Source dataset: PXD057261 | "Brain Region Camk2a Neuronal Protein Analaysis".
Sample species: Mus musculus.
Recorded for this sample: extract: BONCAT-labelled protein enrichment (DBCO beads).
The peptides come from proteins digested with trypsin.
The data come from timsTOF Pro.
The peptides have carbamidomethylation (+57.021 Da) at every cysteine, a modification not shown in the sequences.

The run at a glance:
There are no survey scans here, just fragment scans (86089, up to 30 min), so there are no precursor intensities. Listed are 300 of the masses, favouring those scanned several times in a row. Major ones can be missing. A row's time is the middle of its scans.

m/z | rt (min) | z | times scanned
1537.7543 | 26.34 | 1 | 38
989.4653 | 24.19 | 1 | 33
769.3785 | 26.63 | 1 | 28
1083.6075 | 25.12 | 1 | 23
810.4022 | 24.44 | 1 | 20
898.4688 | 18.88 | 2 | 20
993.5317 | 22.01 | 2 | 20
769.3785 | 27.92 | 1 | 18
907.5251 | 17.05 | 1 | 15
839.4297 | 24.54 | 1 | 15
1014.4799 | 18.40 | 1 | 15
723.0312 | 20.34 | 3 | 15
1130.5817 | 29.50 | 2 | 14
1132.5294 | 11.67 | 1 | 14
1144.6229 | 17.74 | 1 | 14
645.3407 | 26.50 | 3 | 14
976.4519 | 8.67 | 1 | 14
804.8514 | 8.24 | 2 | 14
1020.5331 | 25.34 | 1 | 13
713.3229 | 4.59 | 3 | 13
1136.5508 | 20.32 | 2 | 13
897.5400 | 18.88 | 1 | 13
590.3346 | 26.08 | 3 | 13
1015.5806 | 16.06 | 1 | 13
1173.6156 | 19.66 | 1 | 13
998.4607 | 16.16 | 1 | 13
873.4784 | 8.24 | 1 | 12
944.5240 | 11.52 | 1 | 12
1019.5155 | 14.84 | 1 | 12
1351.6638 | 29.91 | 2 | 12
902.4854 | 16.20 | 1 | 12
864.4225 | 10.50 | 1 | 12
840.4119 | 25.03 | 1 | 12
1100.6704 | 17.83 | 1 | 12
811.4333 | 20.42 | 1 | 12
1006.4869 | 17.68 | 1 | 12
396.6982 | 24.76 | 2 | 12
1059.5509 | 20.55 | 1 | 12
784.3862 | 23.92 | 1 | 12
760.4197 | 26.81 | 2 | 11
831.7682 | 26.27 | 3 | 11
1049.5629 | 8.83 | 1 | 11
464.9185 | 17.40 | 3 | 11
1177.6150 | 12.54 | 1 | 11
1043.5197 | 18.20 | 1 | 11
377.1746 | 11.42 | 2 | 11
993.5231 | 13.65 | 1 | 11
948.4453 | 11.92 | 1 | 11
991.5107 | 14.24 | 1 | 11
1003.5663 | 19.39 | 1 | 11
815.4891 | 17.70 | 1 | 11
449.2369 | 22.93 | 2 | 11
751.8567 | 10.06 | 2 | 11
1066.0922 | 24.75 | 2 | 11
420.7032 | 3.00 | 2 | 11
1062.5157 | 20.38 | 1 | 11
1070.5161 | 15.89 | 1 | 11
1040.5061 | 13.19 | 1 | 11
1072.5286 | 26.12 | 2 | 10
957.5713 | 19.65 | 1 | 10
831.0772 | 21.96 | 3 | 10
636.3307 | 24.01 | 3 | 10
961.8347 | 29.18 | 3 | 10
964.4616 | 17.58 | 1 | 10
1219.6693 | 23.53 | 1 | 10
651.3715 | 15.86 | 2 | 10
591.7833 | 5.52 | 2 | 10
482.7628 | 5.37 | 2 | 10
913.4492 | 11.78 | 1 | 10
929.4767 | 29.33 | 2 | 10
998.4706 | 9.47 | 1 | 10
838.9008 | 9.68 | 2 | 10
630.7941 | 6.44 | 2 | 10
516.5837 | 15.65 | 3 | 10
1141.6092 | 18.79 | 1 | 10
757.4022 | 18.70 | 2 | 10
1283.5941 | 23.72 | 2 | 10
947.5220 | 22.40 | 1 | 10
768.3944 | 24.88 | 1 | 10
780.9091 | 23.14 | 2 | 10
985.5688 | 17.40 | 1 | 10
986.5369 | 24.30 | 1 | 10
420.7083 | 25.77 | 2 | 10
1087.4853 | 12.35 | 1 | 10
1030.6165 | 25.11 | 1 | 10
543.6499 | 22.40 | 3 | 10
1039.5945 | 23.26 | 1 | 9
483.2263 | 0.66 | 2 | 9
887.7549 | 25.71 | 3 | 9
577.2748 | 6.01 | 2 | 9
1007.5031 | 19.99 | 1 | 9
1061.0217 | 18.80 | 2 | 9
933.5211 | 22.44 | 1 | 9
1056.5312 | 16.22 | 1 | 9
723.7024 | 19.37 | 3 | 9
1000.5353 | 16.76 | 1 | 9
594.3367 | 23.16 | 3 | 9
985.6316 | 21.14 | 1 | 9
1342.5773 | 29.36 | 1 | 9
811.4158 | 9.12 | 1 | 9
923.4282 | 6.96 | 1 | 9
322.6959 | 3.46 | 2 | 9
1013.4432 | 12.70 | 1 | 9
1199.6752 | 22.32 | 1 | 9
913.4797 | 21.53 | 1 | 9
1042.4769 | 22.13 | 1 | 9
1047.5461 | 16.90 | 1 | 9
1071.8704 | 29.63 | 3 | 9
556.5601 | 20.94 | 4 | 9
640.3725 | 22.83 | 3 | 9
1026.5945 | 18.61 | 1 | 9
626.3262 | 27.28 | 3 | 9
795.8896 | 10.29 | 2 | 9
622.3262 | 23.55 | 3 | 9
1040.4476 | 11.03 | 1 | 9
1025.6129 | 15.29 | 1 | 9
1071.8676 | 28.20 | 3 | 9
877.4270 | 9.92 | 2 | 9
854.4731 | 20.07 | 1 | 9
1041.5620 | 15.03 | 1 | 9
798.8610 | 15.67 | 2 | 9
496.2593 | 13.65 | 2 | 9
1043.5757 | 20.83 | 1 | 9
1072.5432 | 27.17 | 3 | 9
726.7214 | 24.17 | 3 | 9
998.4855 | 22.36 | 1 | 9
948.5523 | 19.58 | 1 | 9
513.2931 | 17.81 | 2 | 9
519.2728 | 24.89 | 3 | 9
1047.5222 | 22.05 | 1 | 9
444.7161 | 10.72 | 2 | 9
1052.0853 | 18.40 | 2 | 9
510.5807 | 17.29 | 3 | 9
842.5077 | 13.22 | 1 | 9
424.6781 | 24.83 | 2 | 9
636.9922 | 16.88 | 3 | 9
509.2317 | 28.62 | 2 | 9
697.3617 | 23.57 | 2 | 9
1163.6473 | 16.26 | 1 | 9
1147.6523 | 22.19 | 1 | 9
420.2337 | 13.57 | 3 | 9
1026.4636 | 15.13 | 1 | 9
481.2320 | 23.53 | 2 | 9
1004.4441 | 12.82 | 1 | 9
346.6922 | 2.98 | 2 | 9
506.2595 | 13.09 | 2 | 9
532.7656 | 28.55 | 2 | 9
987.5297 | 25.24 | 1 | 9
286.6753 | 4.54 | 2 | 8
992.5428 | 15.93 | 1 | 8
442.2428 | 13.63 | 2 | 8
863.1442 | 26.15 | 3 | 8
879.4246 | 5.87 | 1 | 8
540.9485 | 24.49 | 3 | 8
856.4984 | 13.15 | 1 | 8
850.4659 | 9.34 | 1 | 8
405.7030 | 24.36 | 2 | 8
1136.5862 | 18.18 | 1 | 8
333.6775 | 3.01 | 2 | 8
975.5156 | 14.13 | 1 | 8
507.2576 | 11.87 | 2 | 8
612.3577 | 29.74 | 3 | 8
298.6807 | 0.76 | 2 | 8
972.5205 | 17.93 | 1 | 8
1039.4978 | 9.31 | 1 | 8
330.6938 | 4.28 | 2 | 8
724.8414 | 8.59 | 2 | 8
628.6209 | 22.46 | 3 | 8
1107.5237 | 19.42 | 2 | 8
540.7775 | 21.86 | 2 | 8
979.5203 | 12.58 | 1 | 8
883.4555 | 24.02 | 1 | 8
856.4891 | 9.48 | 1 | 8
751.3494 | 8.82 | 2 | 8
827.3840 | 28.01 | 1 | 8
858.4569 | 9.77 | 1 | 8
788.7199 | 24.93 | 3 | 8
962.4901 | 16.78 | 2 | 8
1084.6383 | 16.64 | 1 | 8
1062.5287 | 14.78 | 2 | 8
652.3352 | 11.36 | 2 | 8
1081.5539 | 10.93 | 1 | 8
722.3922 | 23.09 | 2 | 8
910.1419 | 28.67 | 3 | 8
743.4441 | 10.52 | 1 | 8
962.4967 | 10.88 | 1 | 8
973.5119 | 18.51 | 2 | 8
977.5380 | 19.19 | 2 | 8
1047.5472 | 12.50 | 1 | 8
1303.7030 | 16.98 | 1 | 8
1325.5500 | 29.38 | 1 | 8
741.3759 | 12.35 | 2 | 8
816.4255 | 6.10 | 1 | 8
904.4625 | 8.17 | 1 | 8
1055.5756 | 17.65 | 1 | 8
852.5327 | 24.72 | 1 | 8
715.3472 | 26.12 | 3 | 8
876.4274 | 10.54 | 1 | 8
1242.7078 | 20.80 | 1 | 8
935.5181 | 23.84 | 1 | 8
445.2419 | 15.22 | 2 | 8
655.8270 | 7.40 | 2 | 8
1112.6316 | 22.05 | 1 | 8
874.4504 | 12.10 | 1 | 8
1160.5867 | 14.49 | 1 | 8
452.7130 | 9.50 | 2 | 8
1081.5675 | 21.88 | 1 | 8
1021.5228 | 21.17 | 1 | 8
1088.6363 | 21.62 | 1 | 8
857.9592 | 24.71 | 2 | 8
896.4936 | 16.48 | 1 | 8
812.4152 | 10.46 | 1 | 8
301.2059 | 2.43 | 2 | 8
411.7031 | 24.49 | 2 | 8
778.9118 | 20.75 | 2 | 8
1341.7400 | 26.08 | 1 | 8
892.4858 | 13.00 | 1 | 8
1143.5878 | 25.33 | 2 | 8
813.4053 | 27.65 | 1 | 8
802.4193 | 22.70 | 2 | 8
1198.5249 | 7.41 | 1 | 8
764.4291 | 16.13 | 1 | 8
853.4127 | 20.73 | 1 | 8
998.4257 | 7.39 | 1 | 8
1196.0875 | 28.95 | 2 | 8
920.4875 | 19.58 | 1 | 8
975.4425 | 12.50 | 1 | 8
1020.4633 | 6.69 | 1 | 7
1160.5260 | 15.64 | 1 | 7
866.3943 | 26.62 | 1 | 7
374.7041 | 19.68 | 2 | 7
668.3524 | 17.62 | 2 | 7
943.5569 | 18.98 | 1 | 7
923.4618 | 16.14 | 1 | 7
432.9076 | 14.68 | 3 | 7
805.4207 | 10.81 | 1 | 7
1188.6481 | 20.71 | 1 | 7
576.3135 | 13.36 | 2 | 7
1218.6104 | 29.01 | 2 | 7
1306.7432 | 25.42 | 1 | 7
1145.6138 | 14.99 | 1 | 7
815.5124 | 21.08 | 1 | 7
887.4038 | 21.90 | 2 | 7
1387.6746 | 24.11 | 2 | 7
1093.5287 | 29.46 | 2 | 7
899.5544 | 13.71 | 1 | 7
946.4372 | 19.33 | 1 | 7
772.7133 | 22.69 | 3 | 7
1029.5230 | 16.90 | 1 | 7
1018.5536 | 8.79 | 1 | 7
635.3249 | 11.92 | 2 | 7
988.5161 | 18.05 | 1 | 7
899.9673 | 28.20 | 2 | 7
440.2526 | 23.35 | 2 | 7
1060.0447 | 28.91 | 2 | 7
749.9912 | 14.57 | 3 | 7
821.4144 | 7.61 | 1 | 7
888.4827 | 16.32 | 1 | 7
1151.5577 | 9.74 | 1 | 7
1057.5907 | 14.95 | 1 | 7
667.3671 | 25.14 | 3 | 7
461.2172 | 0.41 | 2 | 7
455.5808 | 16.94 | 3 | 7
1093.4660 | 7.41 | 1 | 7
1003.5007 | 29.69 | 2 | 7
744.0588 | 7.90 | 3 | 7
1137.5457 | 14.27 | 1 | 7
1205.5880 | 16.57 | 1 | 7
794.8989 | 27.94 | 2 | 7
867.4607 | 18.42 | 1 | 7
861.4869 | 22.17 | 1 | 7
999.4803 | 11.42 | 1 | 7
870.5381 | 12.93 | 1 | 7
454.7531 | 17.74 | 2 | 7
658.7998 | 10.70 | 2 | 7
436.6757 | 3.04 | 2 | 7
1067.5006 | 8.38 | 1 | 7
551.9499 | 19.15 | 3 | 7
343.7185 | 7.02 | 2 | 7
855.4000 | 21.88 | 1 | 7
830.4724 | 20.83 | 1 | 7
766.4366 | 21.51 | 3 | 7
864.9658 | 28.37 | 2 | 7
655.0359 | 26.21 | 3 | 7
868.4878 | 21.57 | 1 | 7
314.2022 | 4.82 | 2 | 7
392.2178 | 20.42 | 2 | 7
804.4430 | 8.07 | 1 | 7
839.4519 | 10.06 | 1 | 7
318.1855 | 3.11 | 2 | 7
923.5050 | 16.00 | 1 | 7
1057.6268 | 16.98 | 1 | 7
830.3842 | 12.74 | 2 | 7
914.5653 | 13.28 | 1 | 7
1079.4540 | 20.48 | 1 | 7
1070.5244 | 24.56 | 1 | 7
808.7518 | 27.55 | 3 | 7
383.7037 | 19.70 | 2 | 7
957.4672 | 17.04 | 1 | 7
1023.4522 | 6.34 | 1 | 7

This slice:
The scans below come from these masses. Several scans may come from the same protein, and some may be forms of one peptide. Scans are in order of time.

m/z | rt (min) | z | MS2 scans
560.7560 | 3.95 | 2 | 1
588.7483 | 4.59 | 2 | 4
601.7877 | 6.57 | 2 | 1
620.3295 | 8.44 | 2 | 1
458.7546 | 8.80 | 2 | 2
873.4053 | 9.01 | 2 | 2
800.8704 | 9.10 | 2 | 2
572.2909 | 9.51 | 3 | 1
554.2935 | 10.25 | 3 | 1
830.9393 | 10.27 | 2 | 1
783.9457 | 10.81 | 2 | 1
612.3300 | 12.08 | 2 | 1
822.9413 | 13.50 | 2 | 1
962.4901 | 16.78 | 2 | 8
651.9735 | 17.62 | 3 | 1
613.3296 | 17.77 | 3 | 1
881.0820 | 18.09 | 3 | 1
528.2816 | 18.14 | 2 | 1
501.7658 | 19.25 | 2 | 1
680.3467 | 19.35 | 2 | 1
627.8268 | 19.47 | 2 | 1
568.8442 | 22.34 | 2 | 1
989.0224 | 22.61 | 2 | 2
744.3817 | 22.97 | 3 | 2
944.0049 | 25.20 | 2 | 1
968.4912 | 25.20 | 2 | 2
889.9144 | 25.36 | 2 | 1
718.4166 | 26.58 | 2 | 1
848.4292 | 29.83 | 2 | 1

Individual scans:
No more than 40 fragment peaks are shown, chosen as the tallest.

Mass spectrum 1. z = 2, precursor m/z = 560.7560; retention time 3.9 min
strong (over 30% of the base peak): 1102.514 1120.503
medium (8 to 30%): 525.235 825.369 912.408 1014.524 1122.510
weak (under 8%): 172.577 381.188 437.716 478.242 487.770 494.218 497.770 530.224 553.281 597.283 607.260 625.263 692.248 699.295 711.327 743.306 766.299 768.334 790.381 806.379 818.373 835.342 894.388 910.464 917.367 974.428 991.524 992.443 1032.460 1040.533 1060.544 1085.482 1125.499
Peptide call: AHSGGNTYEGK
Confidence: secure, 99%
Source protein: Paternally-expressed gene 3 protein (Peg3, Q3URU2)
Interpreted peaks: y5 at 597.28, y6 at 711.33, y7 at 768.33, y8 at 825.37, y9 at 912.41, y10^2 at 525.24, b7 at 625.26, b9 at 917.37, y9-H2O at 894.39, b7-H2O at 607.26, precursor at 1120.50

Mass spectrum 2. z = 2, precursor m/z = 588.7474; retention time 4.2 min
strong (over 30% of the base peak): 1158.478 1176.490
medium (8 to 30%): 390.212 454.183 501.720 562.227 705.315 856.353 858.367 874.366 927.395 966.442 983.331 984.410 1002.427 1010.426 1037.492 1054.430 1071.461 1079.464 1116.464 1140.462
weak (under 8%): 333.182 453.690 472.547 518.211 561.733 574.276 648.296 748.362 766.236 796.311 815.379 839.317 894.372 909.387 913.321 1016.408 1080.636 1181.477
Peptide call: not identified

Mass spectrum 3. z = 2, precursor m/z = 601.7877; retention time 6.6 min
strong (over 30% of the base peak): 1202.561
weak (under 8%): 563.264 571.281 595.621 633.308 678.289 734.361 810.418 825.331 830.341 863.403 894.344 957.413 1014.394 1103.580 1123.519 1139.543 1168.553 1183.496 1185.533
Peptide call: REGGWQNEAR
Confidence: uncertain, 60%
Source protein: SH3 and multiple ankyrin repeat domains protein 1 (Shank1, D3YZU1), if the peptide is right
Interpreted peaks: b8 at 957.41, precursor at 1202.56

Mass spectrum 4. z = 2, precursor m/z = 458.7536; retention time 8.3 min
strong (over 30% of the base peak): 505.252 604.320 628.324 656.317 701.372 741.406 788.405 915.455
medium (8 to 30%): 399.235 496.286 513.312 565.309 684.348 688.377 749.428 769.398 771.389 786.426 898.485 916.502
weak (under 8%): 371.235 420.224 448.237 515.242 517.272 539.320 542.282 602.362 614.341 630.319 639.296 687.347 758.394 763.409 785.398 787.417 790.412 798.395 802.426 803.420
Peptide call: KSPVGSWR
Confidence: secure, 99%
Source protein: Rho GTPase-activating protein 32 (Arhgap32, Q811P8)
Interpreted peaks: y4 at 505.25, y5 at 604.32, y6 at 701.37, y7 at 788.41, y6-NH3 at 684.35, precursor at 916.50
Looks chimeric with: IREPCLK, 2+, precursor 458.26. Ions: b3 at 399.24, b4 at 496.29, b5 at 656.32, b6 at 769.40, y6 at 802.43

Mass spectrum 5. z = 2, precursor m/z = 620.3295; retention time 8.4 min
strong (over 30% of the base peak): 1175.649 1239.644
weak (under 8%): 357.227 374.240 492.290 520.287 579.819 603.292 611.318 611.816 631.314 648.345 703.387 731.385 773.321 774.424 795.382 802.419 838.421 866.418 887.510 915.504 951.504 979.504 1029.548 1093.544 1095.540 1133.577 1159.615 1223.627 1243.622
Peptide call: RTVYQM[Oxidation]ALNK
Confidence: secure, 99%
Source protein: SH3 and multiple ankyrin repeat domains protein 1 (Shank1, D3YZU1)
Interpreted peaks: y3 at 374.24, b3 at 357.23, b4 at 520.29, b5 at 648.35, b6 at 795.38, b7 at 866.42, b8 at 979.50, b9 at 1093.54, b5-NH3 at 631.31, b6-CH4SO at 731.39, b7-CH4SO at 802.42, b8-CH4SO at 915.50, b9-CH4SO at 1029.55, a4 at 492.29, a7 at 838.42, a8 at 951.50, precursor-H2O^2 at 611.32, precursor-NH3^2 at 611.82, precursor at 1239.64

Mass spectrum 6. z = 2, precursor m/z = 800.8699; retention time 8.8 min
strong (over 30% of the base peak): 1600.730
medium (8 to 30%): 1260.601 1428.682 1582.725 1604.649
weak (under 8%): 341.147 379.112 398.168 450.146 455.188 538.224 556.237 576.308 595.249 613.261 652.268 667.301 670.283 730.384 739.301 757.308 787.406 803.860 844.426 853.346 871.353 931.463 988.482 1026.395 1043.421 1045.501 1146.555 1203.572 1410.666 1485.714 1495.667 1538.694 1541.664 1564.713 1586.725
Peptide call: DGPAGGTGGSGGPGGSLGSR
Confidence: secure, 99%
Source protein: SH3 and multiple ankyrin repeat domains protein 1 (Shank1, D3YZU1)
Interpreted peaks: y6 at 576.31, y8 at 730.38, y9 at 787.41, y10 at 844.43, y11 at 931.46, y12 at 988.48, y13 at 1045.50, y14 at 1146.56, y15 at 1203.57, y16 at 1260.60, y18 at 1428.68, y19 at 1485.71, b4 at 341.15, b5 at 398.17, b6 at 455.19, b7 at 556.24, b8 at 613.26, b9 at 670.28, b10 at 757.31, b12 at 871.35, y18-H2O at 1410.67, b7-H2O at 538.22, b8-H2O at 595.25, b9-H2O at 652.27, b10-H2O at 739.30, b12-H2O at 853.35, precursor at 1600.73

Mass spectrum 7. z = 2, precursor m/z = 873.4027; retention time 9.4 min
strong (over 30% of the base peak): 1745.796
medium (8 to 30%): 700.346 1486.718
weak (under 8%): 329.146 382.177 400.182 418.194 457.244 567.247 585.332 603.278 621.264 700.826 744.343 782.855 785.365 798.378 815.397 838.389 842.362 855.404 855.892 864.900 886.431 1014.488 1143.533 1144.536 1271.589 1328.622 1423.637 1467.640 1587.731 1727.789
Peptide call: ASTSAGGAEQADDKYFK
Confidence: secure, 99%
Source protein: Paternally-expressed gene 3 protein (Peg3, Q3URU2)
Interpreted peaks: y3 at 457.24, y4 at 585.33, y6 at 815.40, y7 at 886.43, y8 at 1014.49, y9 at 1143.53, y11 at 1271.59, y12 at 1328.62, y15 at 1587.73, b5 at 418.19, b8 at 603.28, y6-NH3 at 798.38, y15-H2O^2 at 785.37, b4-H2O at 329.15, b5-H2O at 400.18, b10-H2O at 842.36, precursor-NH3^2 at 864.90, precursor at 1745.80, y9 M+1 at 1144.54

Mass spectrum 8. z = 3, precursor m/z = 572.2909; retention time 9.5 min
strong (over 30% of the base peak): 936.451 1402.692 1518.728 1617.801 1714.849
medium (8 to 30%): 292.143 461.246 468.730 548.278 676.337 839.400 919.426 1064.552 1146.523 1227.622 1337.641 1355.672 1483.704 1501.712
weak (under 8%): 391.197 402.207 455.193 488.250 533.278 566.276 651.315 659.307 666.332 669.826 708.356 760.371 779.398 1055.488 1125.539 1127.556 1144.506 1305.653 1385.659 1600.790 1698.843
Peptide call: PVYQYKPYQSSQAR
Confidence: secure, 99%
Source protein: Rho GTPase-activating protein 32 (Arhgap32, Q811P8)
Interpreted peaks: y4 at 461.25, y5 at 548.28, y6 at 676.34, y7 at 839.40, y8 at 936.45, y8^2 at 468.73, y9 at 1064.55, y10 at 1227.62, y11 at 1355.67, y12 at 1518.73, y13 at 1617.80, b4 at 488.25, b5 at 651.32, y6-NH3 at 659.31, y8-NH3 at 919.43, y11-NH3^2 at 669.83, y12-NH3 at 1501.71, precursor at 1714.85, VYQ internal at 391.20, YQY internal at 455.19

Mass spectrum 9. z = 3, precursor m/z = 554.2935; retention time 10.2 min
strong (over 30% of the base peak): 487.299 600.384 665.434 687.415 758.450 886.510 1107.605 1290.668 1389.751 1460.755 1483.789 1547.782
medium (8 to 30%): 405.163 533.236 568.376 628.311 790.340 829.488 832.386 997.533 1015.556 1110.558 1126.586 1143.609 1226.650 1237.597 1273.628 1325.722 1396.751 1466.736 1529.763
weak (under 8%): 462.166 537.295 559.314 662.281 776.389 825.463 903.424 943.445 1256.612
Peptide call: ISAVM[Oxidation]QEGAASLSRPK
Confidence: secure, 99%
Source protein: Rho GTPase-activating protein 32 (Arhgap32, Q811P8)
Interpreted peaks: y4 at 487.30, y5 at 600.38, y6 at 687.42, y7 at 758.45, y8 at 829.49, y9 at 886.51, y10 at 1015.56, y11 at 1143.61, y14 at 1460.76, y15 at 1547.78, b8 at 832.39, b9 at 903.42, y10-H2O at 997.53, y11-NH3 at 1126.59, y12-CH4SO at 1226.65, y12-NH3 at 1273.63, y13-CH4SO at 1325.72, y14-CH4SO at 1396.75, y15-CH4SO at 1483.79, y15-H2O at 1529.76, b6-H2O at 628.31, M[Oxidation]QEG internal at 462.17

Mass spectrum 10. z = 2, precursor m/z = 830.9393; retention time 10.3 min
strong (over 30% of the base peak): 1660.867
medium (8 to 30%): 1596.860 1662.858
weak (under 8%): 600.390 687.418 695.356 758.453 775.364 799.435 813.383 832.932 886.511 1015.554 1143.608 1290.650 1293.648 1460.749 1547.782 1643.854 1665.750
Same neutral mass as scan 9, at another charge and at about the same time. Shared peaks include scan 9's y5, y6, y7, y9, y10, y11, y14 and y15.
Peptide call: ISAVM[Oxidation]QEGAASLSRPK
Confidence: probable, 90%
Source protein: Rho GTPase-activating protein 32 (Arhgap32, Q811P8)
Interpreted peaks: y5 at 600.39, y6 at 687.42, y7 at 758.45, y9 at 886.51, y10 at 1015.55, y11 at 1143.61, y12 at 1290.65, y13^2 at 695.36, y14 at 1460.75, y15 at 1547.78, b7 at 775.36, precursor at 1660.87

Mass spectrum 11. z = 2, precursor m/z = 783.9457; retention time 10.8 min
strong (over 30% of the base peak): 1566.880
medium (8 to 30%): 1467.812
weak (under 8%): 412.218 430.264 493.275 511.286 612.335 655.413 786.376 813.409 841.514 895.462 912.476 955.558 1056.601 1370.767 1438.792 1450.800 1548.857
Peptide call: VPQSVTNSVPKPVSK
Confidence: secure, 99%
Source protein: Rho GTPase-activating protein 32 (Arhgap32, Q811P8)
Interpreted peaks: y4 at 430.26, y6 at 655.41, y8 at 841.51, y9 at 955.56, y10 at 1056.60, y13 at 1370.77, y14 at 1467.81, b4 at 412.22, b5 at 511.29, b6 at 612.34, b8 at 813.41, b9 at 912.48, y14-NH3 at 1450.80, b5-H2O at 493.28, precursor at 1566.88

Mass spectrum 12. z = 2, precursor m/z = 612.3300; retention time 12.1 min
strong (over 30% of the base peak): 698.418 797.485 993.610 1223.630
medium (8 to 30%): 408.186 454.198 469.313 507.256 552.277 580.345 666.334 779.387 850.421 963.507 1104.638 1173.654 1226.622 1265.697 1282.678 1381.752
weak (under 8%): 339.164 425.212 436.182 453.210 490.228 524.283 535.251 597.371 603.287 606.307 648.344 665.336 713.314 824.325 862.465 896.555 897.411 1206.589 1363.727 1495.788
Compared with scan 5, this peptide measures about 16.00 Da lighter. Shared peaks include that scan's b5. Moved by the same mass: that scan's b6 to 779.39, b7 to 850.42, b8 to 963.51.
Peptide call: RTVYQMALNK
Confidence: probable, 90%
Source protein: SH3 and multiple ankyrin repeat domains protein 1 (Shank1, D3YZU1)
Interpreted peaks: b5 at 648.34, b6 at 779.39, b7 at 850.42, b8 at 963.51

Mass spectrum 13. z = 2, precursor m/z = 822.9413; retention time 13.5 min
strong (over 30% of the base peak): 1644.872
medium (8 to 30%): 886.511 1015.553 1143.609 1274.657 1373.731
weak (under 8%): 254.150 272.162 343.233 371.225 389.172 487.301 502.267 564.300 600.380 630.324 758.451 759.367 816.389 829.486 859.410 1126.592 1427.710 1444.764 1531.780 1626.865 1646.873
Against scan 9, the neutral mass is about 15.99 Da lighter. Recurring here: that scan's y4, y5, y7, y8, y9, y10 and y11. Shifted by that mass: that scan's b8 to 816.39, y14 to 1444.76, y15 to 1531.78.
Peptide call: ISAVMQEGAASLSRPK
Confidence: secure, 99%
Source protein: Rho GTPase-activating protein 32 (Arhgap32, Q811P8)
Interpreted peaks: y4 at 487.30, y5 at 600.38, y7 at 758.45, y8 at 829.49, y9 at 886.51, y10 at 1015.55, y11 at 1143.61, y12 at 1274.66, y13 at 1373.73, y14 at 1444.76, y15 at 1531.78, b3 at 272.16, b4 at 371.23, b5 at 502.27, b6 at 630.32, b7 at 759.37, b8 at 816.39, y11-NH3 at 1126.59, y14-NH3 at 1427.71, b3-H2O at 254.15, a4 at 343.23, precursor at 1644.87

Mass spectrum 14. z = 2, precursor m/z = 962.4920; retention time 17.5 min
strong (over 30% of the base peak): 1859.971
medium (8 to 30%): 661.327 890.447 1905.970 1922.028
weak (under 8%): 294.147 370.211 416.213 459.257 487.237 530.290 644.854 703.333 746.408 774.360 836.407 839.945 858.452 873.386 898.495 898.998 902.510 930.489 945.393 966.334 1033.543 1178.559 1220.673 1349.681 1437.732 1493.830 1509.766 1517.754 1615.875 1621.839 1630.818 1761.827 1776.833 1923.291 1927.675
Peptide call: SGTGIAAM[Oxidation]SVMRPELIM[Oxidation]K
Confidence: secure, 98%
Source protein: V-type proton ATPase 16 kDa proteolipid subunit c (Atp6v0c, P63082)
Interpreted peaks: y2 at 294.15, y6 at 746.41, y7 at 902.51, y8 at 1033.54, y12 at 1437.73, y14 at 1621.84, y15^2 at 839.95, y16^2 at 890.45, b5 at 416.21, b12 at 1178.56, b15 at 1517.75, b16 at 1630.82, precursor-CH4SO^2 at 930.49

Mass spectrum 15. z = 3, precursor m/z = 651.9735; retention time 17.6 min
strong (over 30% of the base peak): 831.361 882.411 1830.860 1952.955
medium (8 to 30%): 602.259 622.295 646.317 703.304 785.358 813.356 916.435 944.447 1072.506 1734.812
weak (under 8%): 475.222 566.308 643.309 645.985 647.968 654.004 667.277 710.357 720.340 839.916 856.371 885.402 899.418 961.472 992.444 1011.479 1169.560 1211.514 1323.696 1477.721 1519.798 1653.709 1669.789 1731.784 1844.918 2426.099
Peptide call: SDYHVTQLQPYFENGR
Confidence: secure, 99%
Source protein: Rho GTPase-activating protein 32 (Arhgap32, Q811P8)
Interpreted peaks: y4 at 475.22, y5 at 622.30, y6 at 785.36, y7 at 882.41, b5 at 602.26, b6 at 703.30, b7 at 831.36, b8 at 944.45, b9 at 1072.51, b10 at 1169.56, y14-NH3 at 1734.81, b7-H2O at 813.36

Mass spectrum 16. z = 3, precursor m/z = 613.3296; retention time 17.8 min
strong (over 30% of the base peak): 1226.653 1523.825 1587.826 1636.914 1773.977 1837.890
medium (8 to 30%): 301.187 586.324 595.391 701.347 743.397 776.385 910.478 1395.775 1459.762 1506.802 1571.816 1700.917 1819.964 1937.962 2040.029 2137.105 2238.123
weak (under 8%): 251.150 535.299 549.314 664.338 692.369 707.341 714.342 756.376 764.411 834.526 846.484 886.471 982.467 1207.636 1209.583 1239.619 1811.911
Peptide call: HLQGVEFEM[Oxidation]RPPLLR
Confidence: probable, 90%
Source protein: SH3 and multiple ankyrin repeat domains protein 1 (Shank1, D3YZU1)
Interpreted peaks: y5 at 595.39, y12 at 1459.76, y13 at 1587.83, y14 at 1700.92, b2 at 251.15, b5 at 535.30, b6 at 664.34, y7-CH4SO at 834.53, y12-CH4SO at 1395.78, y13-CH4SO at 1523.83, y14-CH4SO at 1636.91

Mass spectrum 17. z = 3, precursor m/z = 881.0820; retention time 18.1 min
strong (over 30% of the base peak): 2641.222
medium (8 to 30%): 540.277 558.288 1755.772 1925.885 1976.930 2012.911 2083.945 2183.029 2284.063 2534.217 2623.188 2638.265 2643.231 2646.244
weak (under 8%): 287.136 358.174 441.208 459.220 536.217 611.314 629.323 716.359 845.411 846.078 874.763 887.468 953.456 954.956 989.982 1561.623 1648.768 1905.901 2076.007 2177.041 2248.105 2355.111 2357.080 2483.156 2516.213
Peptide call: no reliable match

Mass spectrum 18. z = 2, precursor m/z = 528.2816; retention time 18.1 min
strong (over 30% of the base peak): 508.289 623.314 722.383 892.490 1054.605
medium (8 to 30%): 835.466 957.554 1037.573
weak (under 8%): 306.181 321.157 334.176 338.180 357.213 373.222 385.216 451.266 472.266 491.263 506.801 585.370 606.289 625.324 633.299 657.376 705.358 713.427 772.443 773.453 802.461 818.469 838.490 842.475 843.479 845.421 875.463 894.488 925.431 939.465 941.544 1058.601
Peptide call: YGIVDGIYR
Confidence: secure, 99%
Source protein: Rho GTPase-activating protein 32 (Arhgap32, Q811P8)
Interpreted peaks: y2 at 338.18, y3 at 451.27, y4 at 508.29, y5 at 623.31, y6 at 722.38, y7 at 835.47, y8 at 892.49, b3 at 334.18, y2-NH3 at 321.16, y4-NH3 at 491.26, y5-NH3 at 606.29, y6-NH3 at 705.36, y8-NH3 at 875.46, a3 at 306.18

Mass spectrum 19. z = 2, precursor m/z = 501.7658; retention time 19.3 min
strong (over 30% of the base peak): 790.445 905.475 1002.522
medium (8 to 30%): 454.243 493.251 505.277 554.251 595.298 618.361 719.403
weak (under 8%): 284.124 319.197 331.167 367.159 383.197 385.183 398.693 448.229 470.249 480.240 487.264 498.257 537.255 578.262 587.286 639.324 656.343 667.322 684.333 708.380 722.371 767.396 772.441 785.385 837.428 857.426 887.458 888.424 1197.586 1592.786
Peptide call: PDATIWTAK
Confidence: secure, 99%
Source protein: SH3 and multiple ankyrin repeat domains protein 1 (Shank1, D3YZU1)
Interpreted peaks: y3 at 319.20, y4 at 505.28, y5 at 618.36, y6 at 719.40, y7 at 790.45, y8 at 905.48, b3 at 284.12, b5 at 498.26, b6 at 684.33, b7 at 785.39, y4-H2O at 487.26, y7-H2O at 772.44, y8-H2O at 887.46, b4-H2O at 367.16, b5-H2O at 480.24, a6 at 656.34, precursor-NH3^2 at 493.25, precursor at 1002.52

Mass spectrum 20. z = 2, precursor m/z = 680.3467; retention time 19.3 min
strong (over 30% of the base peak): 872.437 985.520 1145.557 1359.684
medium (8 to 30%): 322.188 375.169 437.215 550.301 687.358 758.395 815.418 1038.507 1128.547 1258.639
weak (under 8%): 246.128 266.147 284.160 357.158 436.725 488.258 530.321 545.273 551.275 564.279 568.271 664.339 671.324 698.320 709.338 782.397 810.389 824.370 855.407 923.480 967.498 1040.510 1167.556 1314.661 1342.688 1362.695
Peptide call: TLCLGGAHIDFR
Confidence: secure, 99%
Source protein: SH3 and multiple ankyrin repeat domains protein 1 (Shank1, D3YZU1)
Interpreted peaks: y2 at 322.19, y3 at 437.22, y4 at 550.30, y5 at 687.36, y6 at 758.40, y7 at 815.42, y8 at 872.44, y8^2 at 436.73, y9 at 985.52, y10 at 1145.56, y11 at 1258.64, b3 at 375.17, b4 at 488.26, b5 at 545.27, b8 at 810.39, b9 at 923.48, b10 at 1038.51, y8-NH3 at 855.41, y9-H2O at 967.50, y10-H2O^2 at 564.28, b3-H2O at 357.16, b11-H2O at 1167.56, a8 at 782.40, precursor at 1359.68

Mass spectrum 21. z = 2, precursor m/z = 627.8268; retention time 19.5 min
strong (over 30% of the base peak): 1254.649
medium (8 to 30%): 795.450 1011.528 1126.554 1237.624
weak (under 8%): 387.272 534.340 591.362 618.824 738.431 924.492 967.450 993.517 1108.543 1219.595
Peptide call: KDSEGFGFVLR
Confidence: secure, 99%
Source protein: SH3 and multiple ankyrin repeat domains protein 1 (Shank1, D3YZU1)
Interpreted peaks: y3 at 387.27, y4 at 534.34, y5 at 591.36, y6 at 738.43, y7 at 795.45, y8 at 924.49, y9 at 1011.53, y10 at 1126.55, b9 at 967.45, y9-H2O at 993.52, y10-H2O at 1108.54, precursor-H2O^2 at 618.82, precursor at 1254.65

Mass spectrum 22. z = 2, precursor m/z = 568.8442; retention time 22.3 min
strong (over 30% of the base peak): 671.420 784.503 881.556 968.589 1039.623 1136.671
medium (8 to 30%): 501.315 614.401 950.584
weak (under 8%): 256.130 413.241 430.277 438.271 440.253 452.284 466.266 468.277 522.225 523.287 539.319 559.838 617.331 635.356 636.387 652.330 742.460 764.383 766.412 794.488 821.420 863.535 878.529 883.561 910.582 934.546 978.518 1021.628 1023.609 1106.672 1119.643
Peptide call: PASPLGLALAAR
Confidence: secure, 99%
Source protein: SH3 and multiple ankyrin repeat domains protein 1 (Shank1, D3YZU1)
Interpreted peaks: y4 at 430.28, y5 at 501.32, y6 at 614.40, y7 at 671.42, y8 at 784.50, y9 at 881.56, y10 at 968.59, y11 at 1039.62, b3 at 256.13, b5 at 466.27, b6 at 523.29, y10-H2O at 950.58, a5 at 438.27, precursor-H2O^2 at 559.84, precursor at 1136.67, PLGLA internal at 452.28

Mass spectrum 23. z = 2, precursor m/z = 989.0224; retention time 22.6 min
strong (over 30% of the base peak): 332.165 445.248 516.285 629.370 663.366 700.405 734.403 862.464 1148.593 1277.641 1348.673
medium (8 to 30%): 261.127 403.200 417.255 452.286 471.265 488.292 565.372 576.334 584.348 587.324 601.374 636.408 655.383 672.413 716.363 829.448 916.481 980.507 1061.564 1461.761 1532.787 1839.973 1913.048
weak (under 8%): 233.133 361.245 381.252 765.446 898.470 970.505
Peptide call: M[Oxidation]LALALAESAQQASSQTLK
Confidence: secure, 99%
Source protein: Rho GTPase-activating protein 32 (Arhgap32, Q811P8)
Interpreted peaks: y3 at 361.25, y5 at 576.33, y6 at 663.37, y7 at 734.40, y8 at 862.46, y10 at 1061.56, y11 at 1148.59, y12 at 1277.64, y13 at 1348.67, y14 at 1461.76, y15 at 1532.79, b2 at 261.13, b3 at 332.17, b4 at 445.25, b5 at 516.29, b6 at 629.37, b7 at 700.41, b8 at 829.45, b9 at 916.48, b4-CH4SO at 381.25, b5-CH4SO at 452.29, b6-CH4SO at 565.37, b7-CH4SO at 636.41, b8-CH4SO at 765.45, b9-H2O at 898.47, a2 at 233.13, a4 at 417.26, a5 at 488.29, a6 at 601.37, a7 at 672.41, precursor-NH3^2 at 980.51

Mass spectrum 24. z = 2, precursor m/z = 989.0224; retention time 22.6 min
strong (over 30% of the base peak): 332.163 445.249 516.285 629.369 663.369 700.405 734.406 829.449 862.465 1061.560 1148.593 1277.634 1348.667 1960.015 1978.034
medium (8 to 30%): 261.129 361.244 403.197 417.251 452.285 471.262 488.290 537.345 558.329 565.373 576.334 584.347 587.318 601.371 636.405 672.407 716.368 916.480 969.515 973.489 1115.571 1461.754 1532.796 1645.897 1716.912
Same precursor as scan 23 and at about the same time. The peaks in common include scan 23's y7, y8, y10, y11, y12, y13, y14 and y15.
Peptide call: M[Oxidation]LALALAESAQQASSQTLK
Confidence: secure, 99%
Source protein: Rho GTPase-activating protein 32 (Arhgap32, Q811P8)
Interpreted peaks: y3 at 361.24, y5 at 576.33, y6 at 663.37, y7 at 734.41, y8 at 862.47, y10 at 1061.56, y11 at 1148.59, y12 at 1277.63, y13 at 1348.67, y14 at 1461.75, y15 at 1532.80, y16 at 1645.90, y17 at 1716.91, b2 at 261.13, b3 at 332.16, b4 at 445.25, b5 at 516.29, b6 at 629.37, b7 at 700.41, b8 at 829.45, b9 at 916.48, b11 at 1115.57, y5-H2O at 558.33, y9-NH3 at 973.49, b5-CH4SO at 452.29, b6-CH4SO at 565.37, b7-CH4SO at 636.41, b10-H2O at 969.52, a4 at 417.25, a5 at 488.29, a6 at 601.37, a7 at 672.41

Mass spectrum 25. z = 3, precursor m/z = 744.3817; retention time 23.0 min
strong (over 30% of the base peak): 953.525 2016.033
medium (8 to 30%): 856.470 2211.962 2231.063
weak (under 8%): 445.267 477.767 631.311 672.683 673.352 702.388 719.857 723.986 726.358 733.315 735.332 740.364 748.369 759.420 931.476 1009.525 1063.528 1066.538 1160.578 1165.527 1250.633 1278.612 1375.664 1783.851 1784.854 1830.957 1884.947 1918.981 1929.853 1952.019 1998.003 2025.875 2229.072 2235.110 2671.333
Peptide call: SQPSYDRPSFLPPGPGLM[Oxidation]LR
Confidence: probable, 90%
Source protein: SH3 and multiple ankyrin repeat domains protein 1 (Shank1, D3YZU1)
Interpreted peaks: y7 at 759.42, y8 at 856.47, y9 at 953.53, y17 at 1918.98, y18 at 2016.03, y18^3 at 672.68, b10 at 1165.53, b11 at 1278.61, b12 at 1375.66

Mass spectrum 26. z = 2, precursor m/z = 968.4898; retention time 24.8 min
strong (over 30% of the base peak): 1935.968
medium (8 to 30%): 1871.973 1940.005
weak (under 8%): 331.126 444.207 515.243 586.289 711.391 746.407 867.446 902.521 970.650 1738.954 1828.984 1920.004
Peptide call: [Formyl]-SGTGIAAMSVMRPELIM[Oxidation]K
Confidence: outside chance, 35%
Source protein: V-type proton ATPase 16 kDa proteolipid subunit c (Atp6v0c, P63082), if the peptide is right
Interpreted peaks: y6 at 746.41, y7 at 902.52, b4 at 331.13, b5 at 444.21, b6 at 515.24, b7 at 586.29, precursor at 1935.97

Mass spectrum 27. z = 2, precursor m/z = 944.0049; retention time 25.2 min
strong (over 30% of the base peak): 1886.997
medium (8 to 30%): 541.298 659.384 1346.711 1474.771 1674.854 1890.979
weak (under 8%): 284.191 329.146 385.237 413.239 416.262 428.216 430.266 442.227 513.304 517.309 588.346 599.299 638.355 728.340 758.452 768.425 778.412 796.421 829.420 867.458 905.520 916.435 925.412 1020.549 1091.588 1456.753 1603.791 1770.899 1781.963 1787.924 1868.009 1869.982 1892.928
Peptide call: VLAEQPSAADFVAATLQR
Confidence: secure, 99%
Source protein: Rho GTPase-activating protein 32 (Arhgap32, Q811P8)
Interpreted peaks: y3 at 416.26, y4 at 517.31, y5 at 588.35, y6 at 659.38, y7 at 758.45, y8 at 905.52, y9 at 1020.55, y10 at 1091.59, y13 at 1346.71, y14 at 1474.77, y16 at 1674.85, y17 at 1787.92, b4 at 413.24, b5 at 541.30, b6 at 638.36, b8 at 796.42, b9 at 867.46, y14-H2O at 1456.75, y16-NH3^2 at 829.42, y17-NH3 at 1770.90, b8-H2O at 778.41, a5 at 513.30, a8 at 768.43, precursor at 1887.00, AEQ internal at 329.15, LAEQ internal at 442.23

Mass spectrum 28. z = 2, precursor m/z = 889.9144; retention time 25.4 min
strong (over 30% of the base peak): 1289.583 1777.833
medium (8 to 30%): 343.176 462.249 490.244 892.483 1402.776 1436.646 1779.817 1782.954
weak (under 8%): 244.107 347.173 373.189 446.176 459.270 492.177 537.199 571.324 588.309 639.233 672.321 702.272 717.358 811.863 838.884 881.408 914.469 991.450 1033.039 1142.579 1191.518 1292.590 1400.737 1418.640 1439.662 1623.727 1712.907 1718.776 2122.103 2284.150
Peptide call: VGWFPSDCLEEVANR
Confidence: probable, 90%
Source protein: SH3 and multiple ankyrin repeat domains protein 1 (Shank1, D3YZU1)
Interpreted peaks: y4 at 459.27, y5 at 588.31, y6 at 717.36, y11 at 1289.58, y12 at 1436.65, y13^2 at 811.86, b3 at 343.18, b4 at 490.24, b10 at 1191.52, y12-H2O at 1418.64, a4 at 462.25, precursor-NH3^2 at 881.41, PSDCLE internal at 702.27

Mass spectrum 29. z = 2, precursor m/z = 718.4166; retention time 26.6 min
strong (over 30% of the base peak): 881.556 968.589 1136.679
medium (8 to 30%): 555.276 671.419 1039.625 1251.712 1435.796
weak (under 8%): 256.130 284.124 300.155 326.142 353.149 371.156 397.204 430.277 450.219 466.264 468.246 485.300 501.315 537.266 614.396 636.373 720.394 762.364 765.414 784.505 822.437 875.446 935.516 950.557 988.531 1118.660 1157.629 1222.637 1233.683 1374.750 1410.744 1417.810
Relative to scan 22, the neutral mass is about 299.14 Da heavier. Shared peaks include that scan's y4, y5, y6, y7, y8, y9, y10 and y11. Shifted by that mass: scan 22's b3 to 555.28 (b6 here), b5 to 765.41 (b8 here), b6 to 822.44 (b9 here).
Peptide call: ALDPASPLGLALAAR
Confidence: secure, 99%
Source protein: SH3 and multiple ankyrin repeat domains protein 1 (Shank1, D3YZU1)
Interpreted peaks: y4 at 430.28, y5 at 501.32, y6 at 614.40, y7 at 671.42, y8 at 784.51, y9 at 881.56, y10 at 968.59, y11 at 1039.63, y12 at 1136.68, y13 at 1251.71, b3 at 300.16, b4 at 397.20, b5 at 468.25, b6 at 555.28, b8 at 765.41, b9 at 822.44, b10 at 935.52, y12-H2O at 1118.66, y13-H2O at 1233.68, b6-H2O at 537.27, PAS internal at 256.13, DPA internal at 284.12, DPAS internal at 371.16, PASPL internal at 466.26
Looks chimeric with: TLAYIITELDER, 2+, precursor 718.89. Ions: y6 at 762.36, y7 at 875.45, y8 at 988.53, y10 at 1222.64

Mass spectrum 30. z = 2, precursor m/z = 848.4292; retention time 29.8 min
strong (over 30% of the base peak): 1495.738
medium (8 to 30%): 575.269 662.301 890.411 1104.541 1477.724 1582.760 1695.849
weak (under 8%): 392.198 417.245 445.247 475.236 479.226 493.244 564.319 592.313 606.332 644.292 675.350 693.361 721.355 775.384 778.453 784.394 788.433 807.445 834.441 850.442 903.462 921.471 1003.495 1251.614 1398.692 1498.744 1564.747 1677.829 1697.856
Peptide call: LSPFFTLDLSPTDDK
Confidence: secure, 99%
Source protein: Rho GTPase-activating protein 32 (Arhgap32, Q811P8)
Interpreted peaks: y5 at 575.27, y6 at 662.30, y7 at 775.38, y8 at 890.41, y9 at 1003.50, y10 at 1104.54, y11 at 1251.61, y12 at 1398.69, y13 at 1495.74, y14 at 1582.76, b4 at 445.25, b5 at 592.31, b6 at 693.36, b8 at 921.47, y6-H2O at 644.29, y9-H2O^2 at 493.24, y13-H2O at 1477.72, y14-H2O at 1564.75, b6-H2O at 675.35, b7-H2O at 788.43, b8-H2O at 903.46, a5 at 564.32, precursor at 1695.85, PFF internal at 392.20, SPFF internal at 479.23, PFFTL internal at 606.33, PFFTLD internal at 721.36

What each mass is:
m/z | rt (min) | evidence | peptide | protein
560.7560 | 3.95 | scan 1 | AHSGGNTYEGK | Peg3
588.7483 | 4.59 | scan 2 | unknown | -
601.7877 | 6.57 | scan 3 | REGGWQNEAR (uncertain) | Shank1, if the peptide is right
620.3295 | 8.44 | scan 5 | RTVYQM[Oxidation]ALNK | Shank1
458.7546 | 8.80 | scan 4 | KSPVGSWR | Arhgap32
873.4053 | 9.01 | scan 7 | ASTSAGGAEQADDKYFK | Peg3
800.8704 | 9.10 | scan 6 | DGPAGGTGGSGGPGGSLGSR | Shank1
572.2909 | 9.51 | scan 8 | PVYQYKPYQSSQAR | Arhgap32
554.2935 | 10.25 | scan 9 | ISAVM[Oxidation]QEGAASLSRPK | Arhgap32
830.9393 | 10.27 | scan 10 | ISAVM[Oxidation]QEGAASLSRPK | Arhgap32
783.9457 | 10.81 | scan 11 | VPQSVTNSVPKPVSK | Arhgap32
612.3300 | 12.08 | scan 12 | RTVYQMALNK | Shank1
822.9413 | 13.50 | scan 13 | ISAVMQEGAASLSRPK | Arhgap32
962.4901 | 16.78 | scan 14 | SGTGIAAM[Oxidation]SVMRPELIM[Oxidation]K | Atp6v0c
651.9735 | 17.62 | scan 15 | SDYHVTQLQPYFENGR | Arhgap32
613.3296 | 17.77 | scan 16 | HLQGVEFEM[Oxidation]RPPLLR | Shank1
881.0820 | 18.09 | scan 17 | unknown | -
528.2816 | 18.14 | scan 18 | YGIVDGIYR | Arhgap32
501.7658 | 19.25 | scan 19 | PDATIWTAK | Shank1
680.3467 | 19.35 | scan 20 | TLCLGGAHIDFR | Shank1
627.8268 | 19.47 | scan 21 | KDSEGFGFVLR | Shank1
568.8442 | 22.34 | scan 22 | PASPLGLALAAR | Shank1
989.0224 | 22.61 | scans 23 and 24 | M[Oxidation]LALALAESAQQASSQTLK | Arhgap32
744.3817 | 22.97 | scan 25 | SQPSYDRPSFLPPGPGLM[Oxidation]LR | Shank1
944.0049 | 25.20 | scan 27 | VLAEQPSAADFVAATLQR | Arhgap32
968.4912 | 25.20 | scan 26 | [Formyl]-SGTGIAAMSVMRPELIM[Oxidation]K (only a guess) | Atp6v0c, if the peptide is right
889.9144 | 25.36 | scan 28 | VGWFPSDCLEEVANR | Shank1
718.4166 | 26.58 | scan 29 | ALDPASPLGLALAAR | Shank1
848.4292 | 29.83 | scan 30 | LSPFFTLDLSPTDDK | Arhgap32

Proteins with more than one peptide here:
- Scans 1 and 7: 2 peptides of Paternally-expressed gene 3 protein (Peg3, Q3URU2). These scans cover residues 704-714 and 1532-1548 of its 1571 residues.
- Scans 4, 8, 9, 10, 11, 13, 15, 18, 23, 24, 27 and 30: 9 peptides of Rho GTPase-activating protein 32 (Arhgap32, Q811P8). These scans cover residues 323-337, 399-407, 571-586, 654-661, 862-876, 1044-1062, 1285-1302 and 1619-1648 of its 2089 residues.
- Scans 5, 6, 12, 16, 19, 20, 21, 22, 25, 28 and 29: 10 peptides of SH3 and multiple ankyrin repeat domains protein 1 (Shank1, D3YZU1). These scans cover residues 92-100, 232-243, 525-544, 600-614, 669-679, 820-829, 876-895, 1350-1364 and 1988-2002 of its 2167 residues. Scan 3 may belong here too.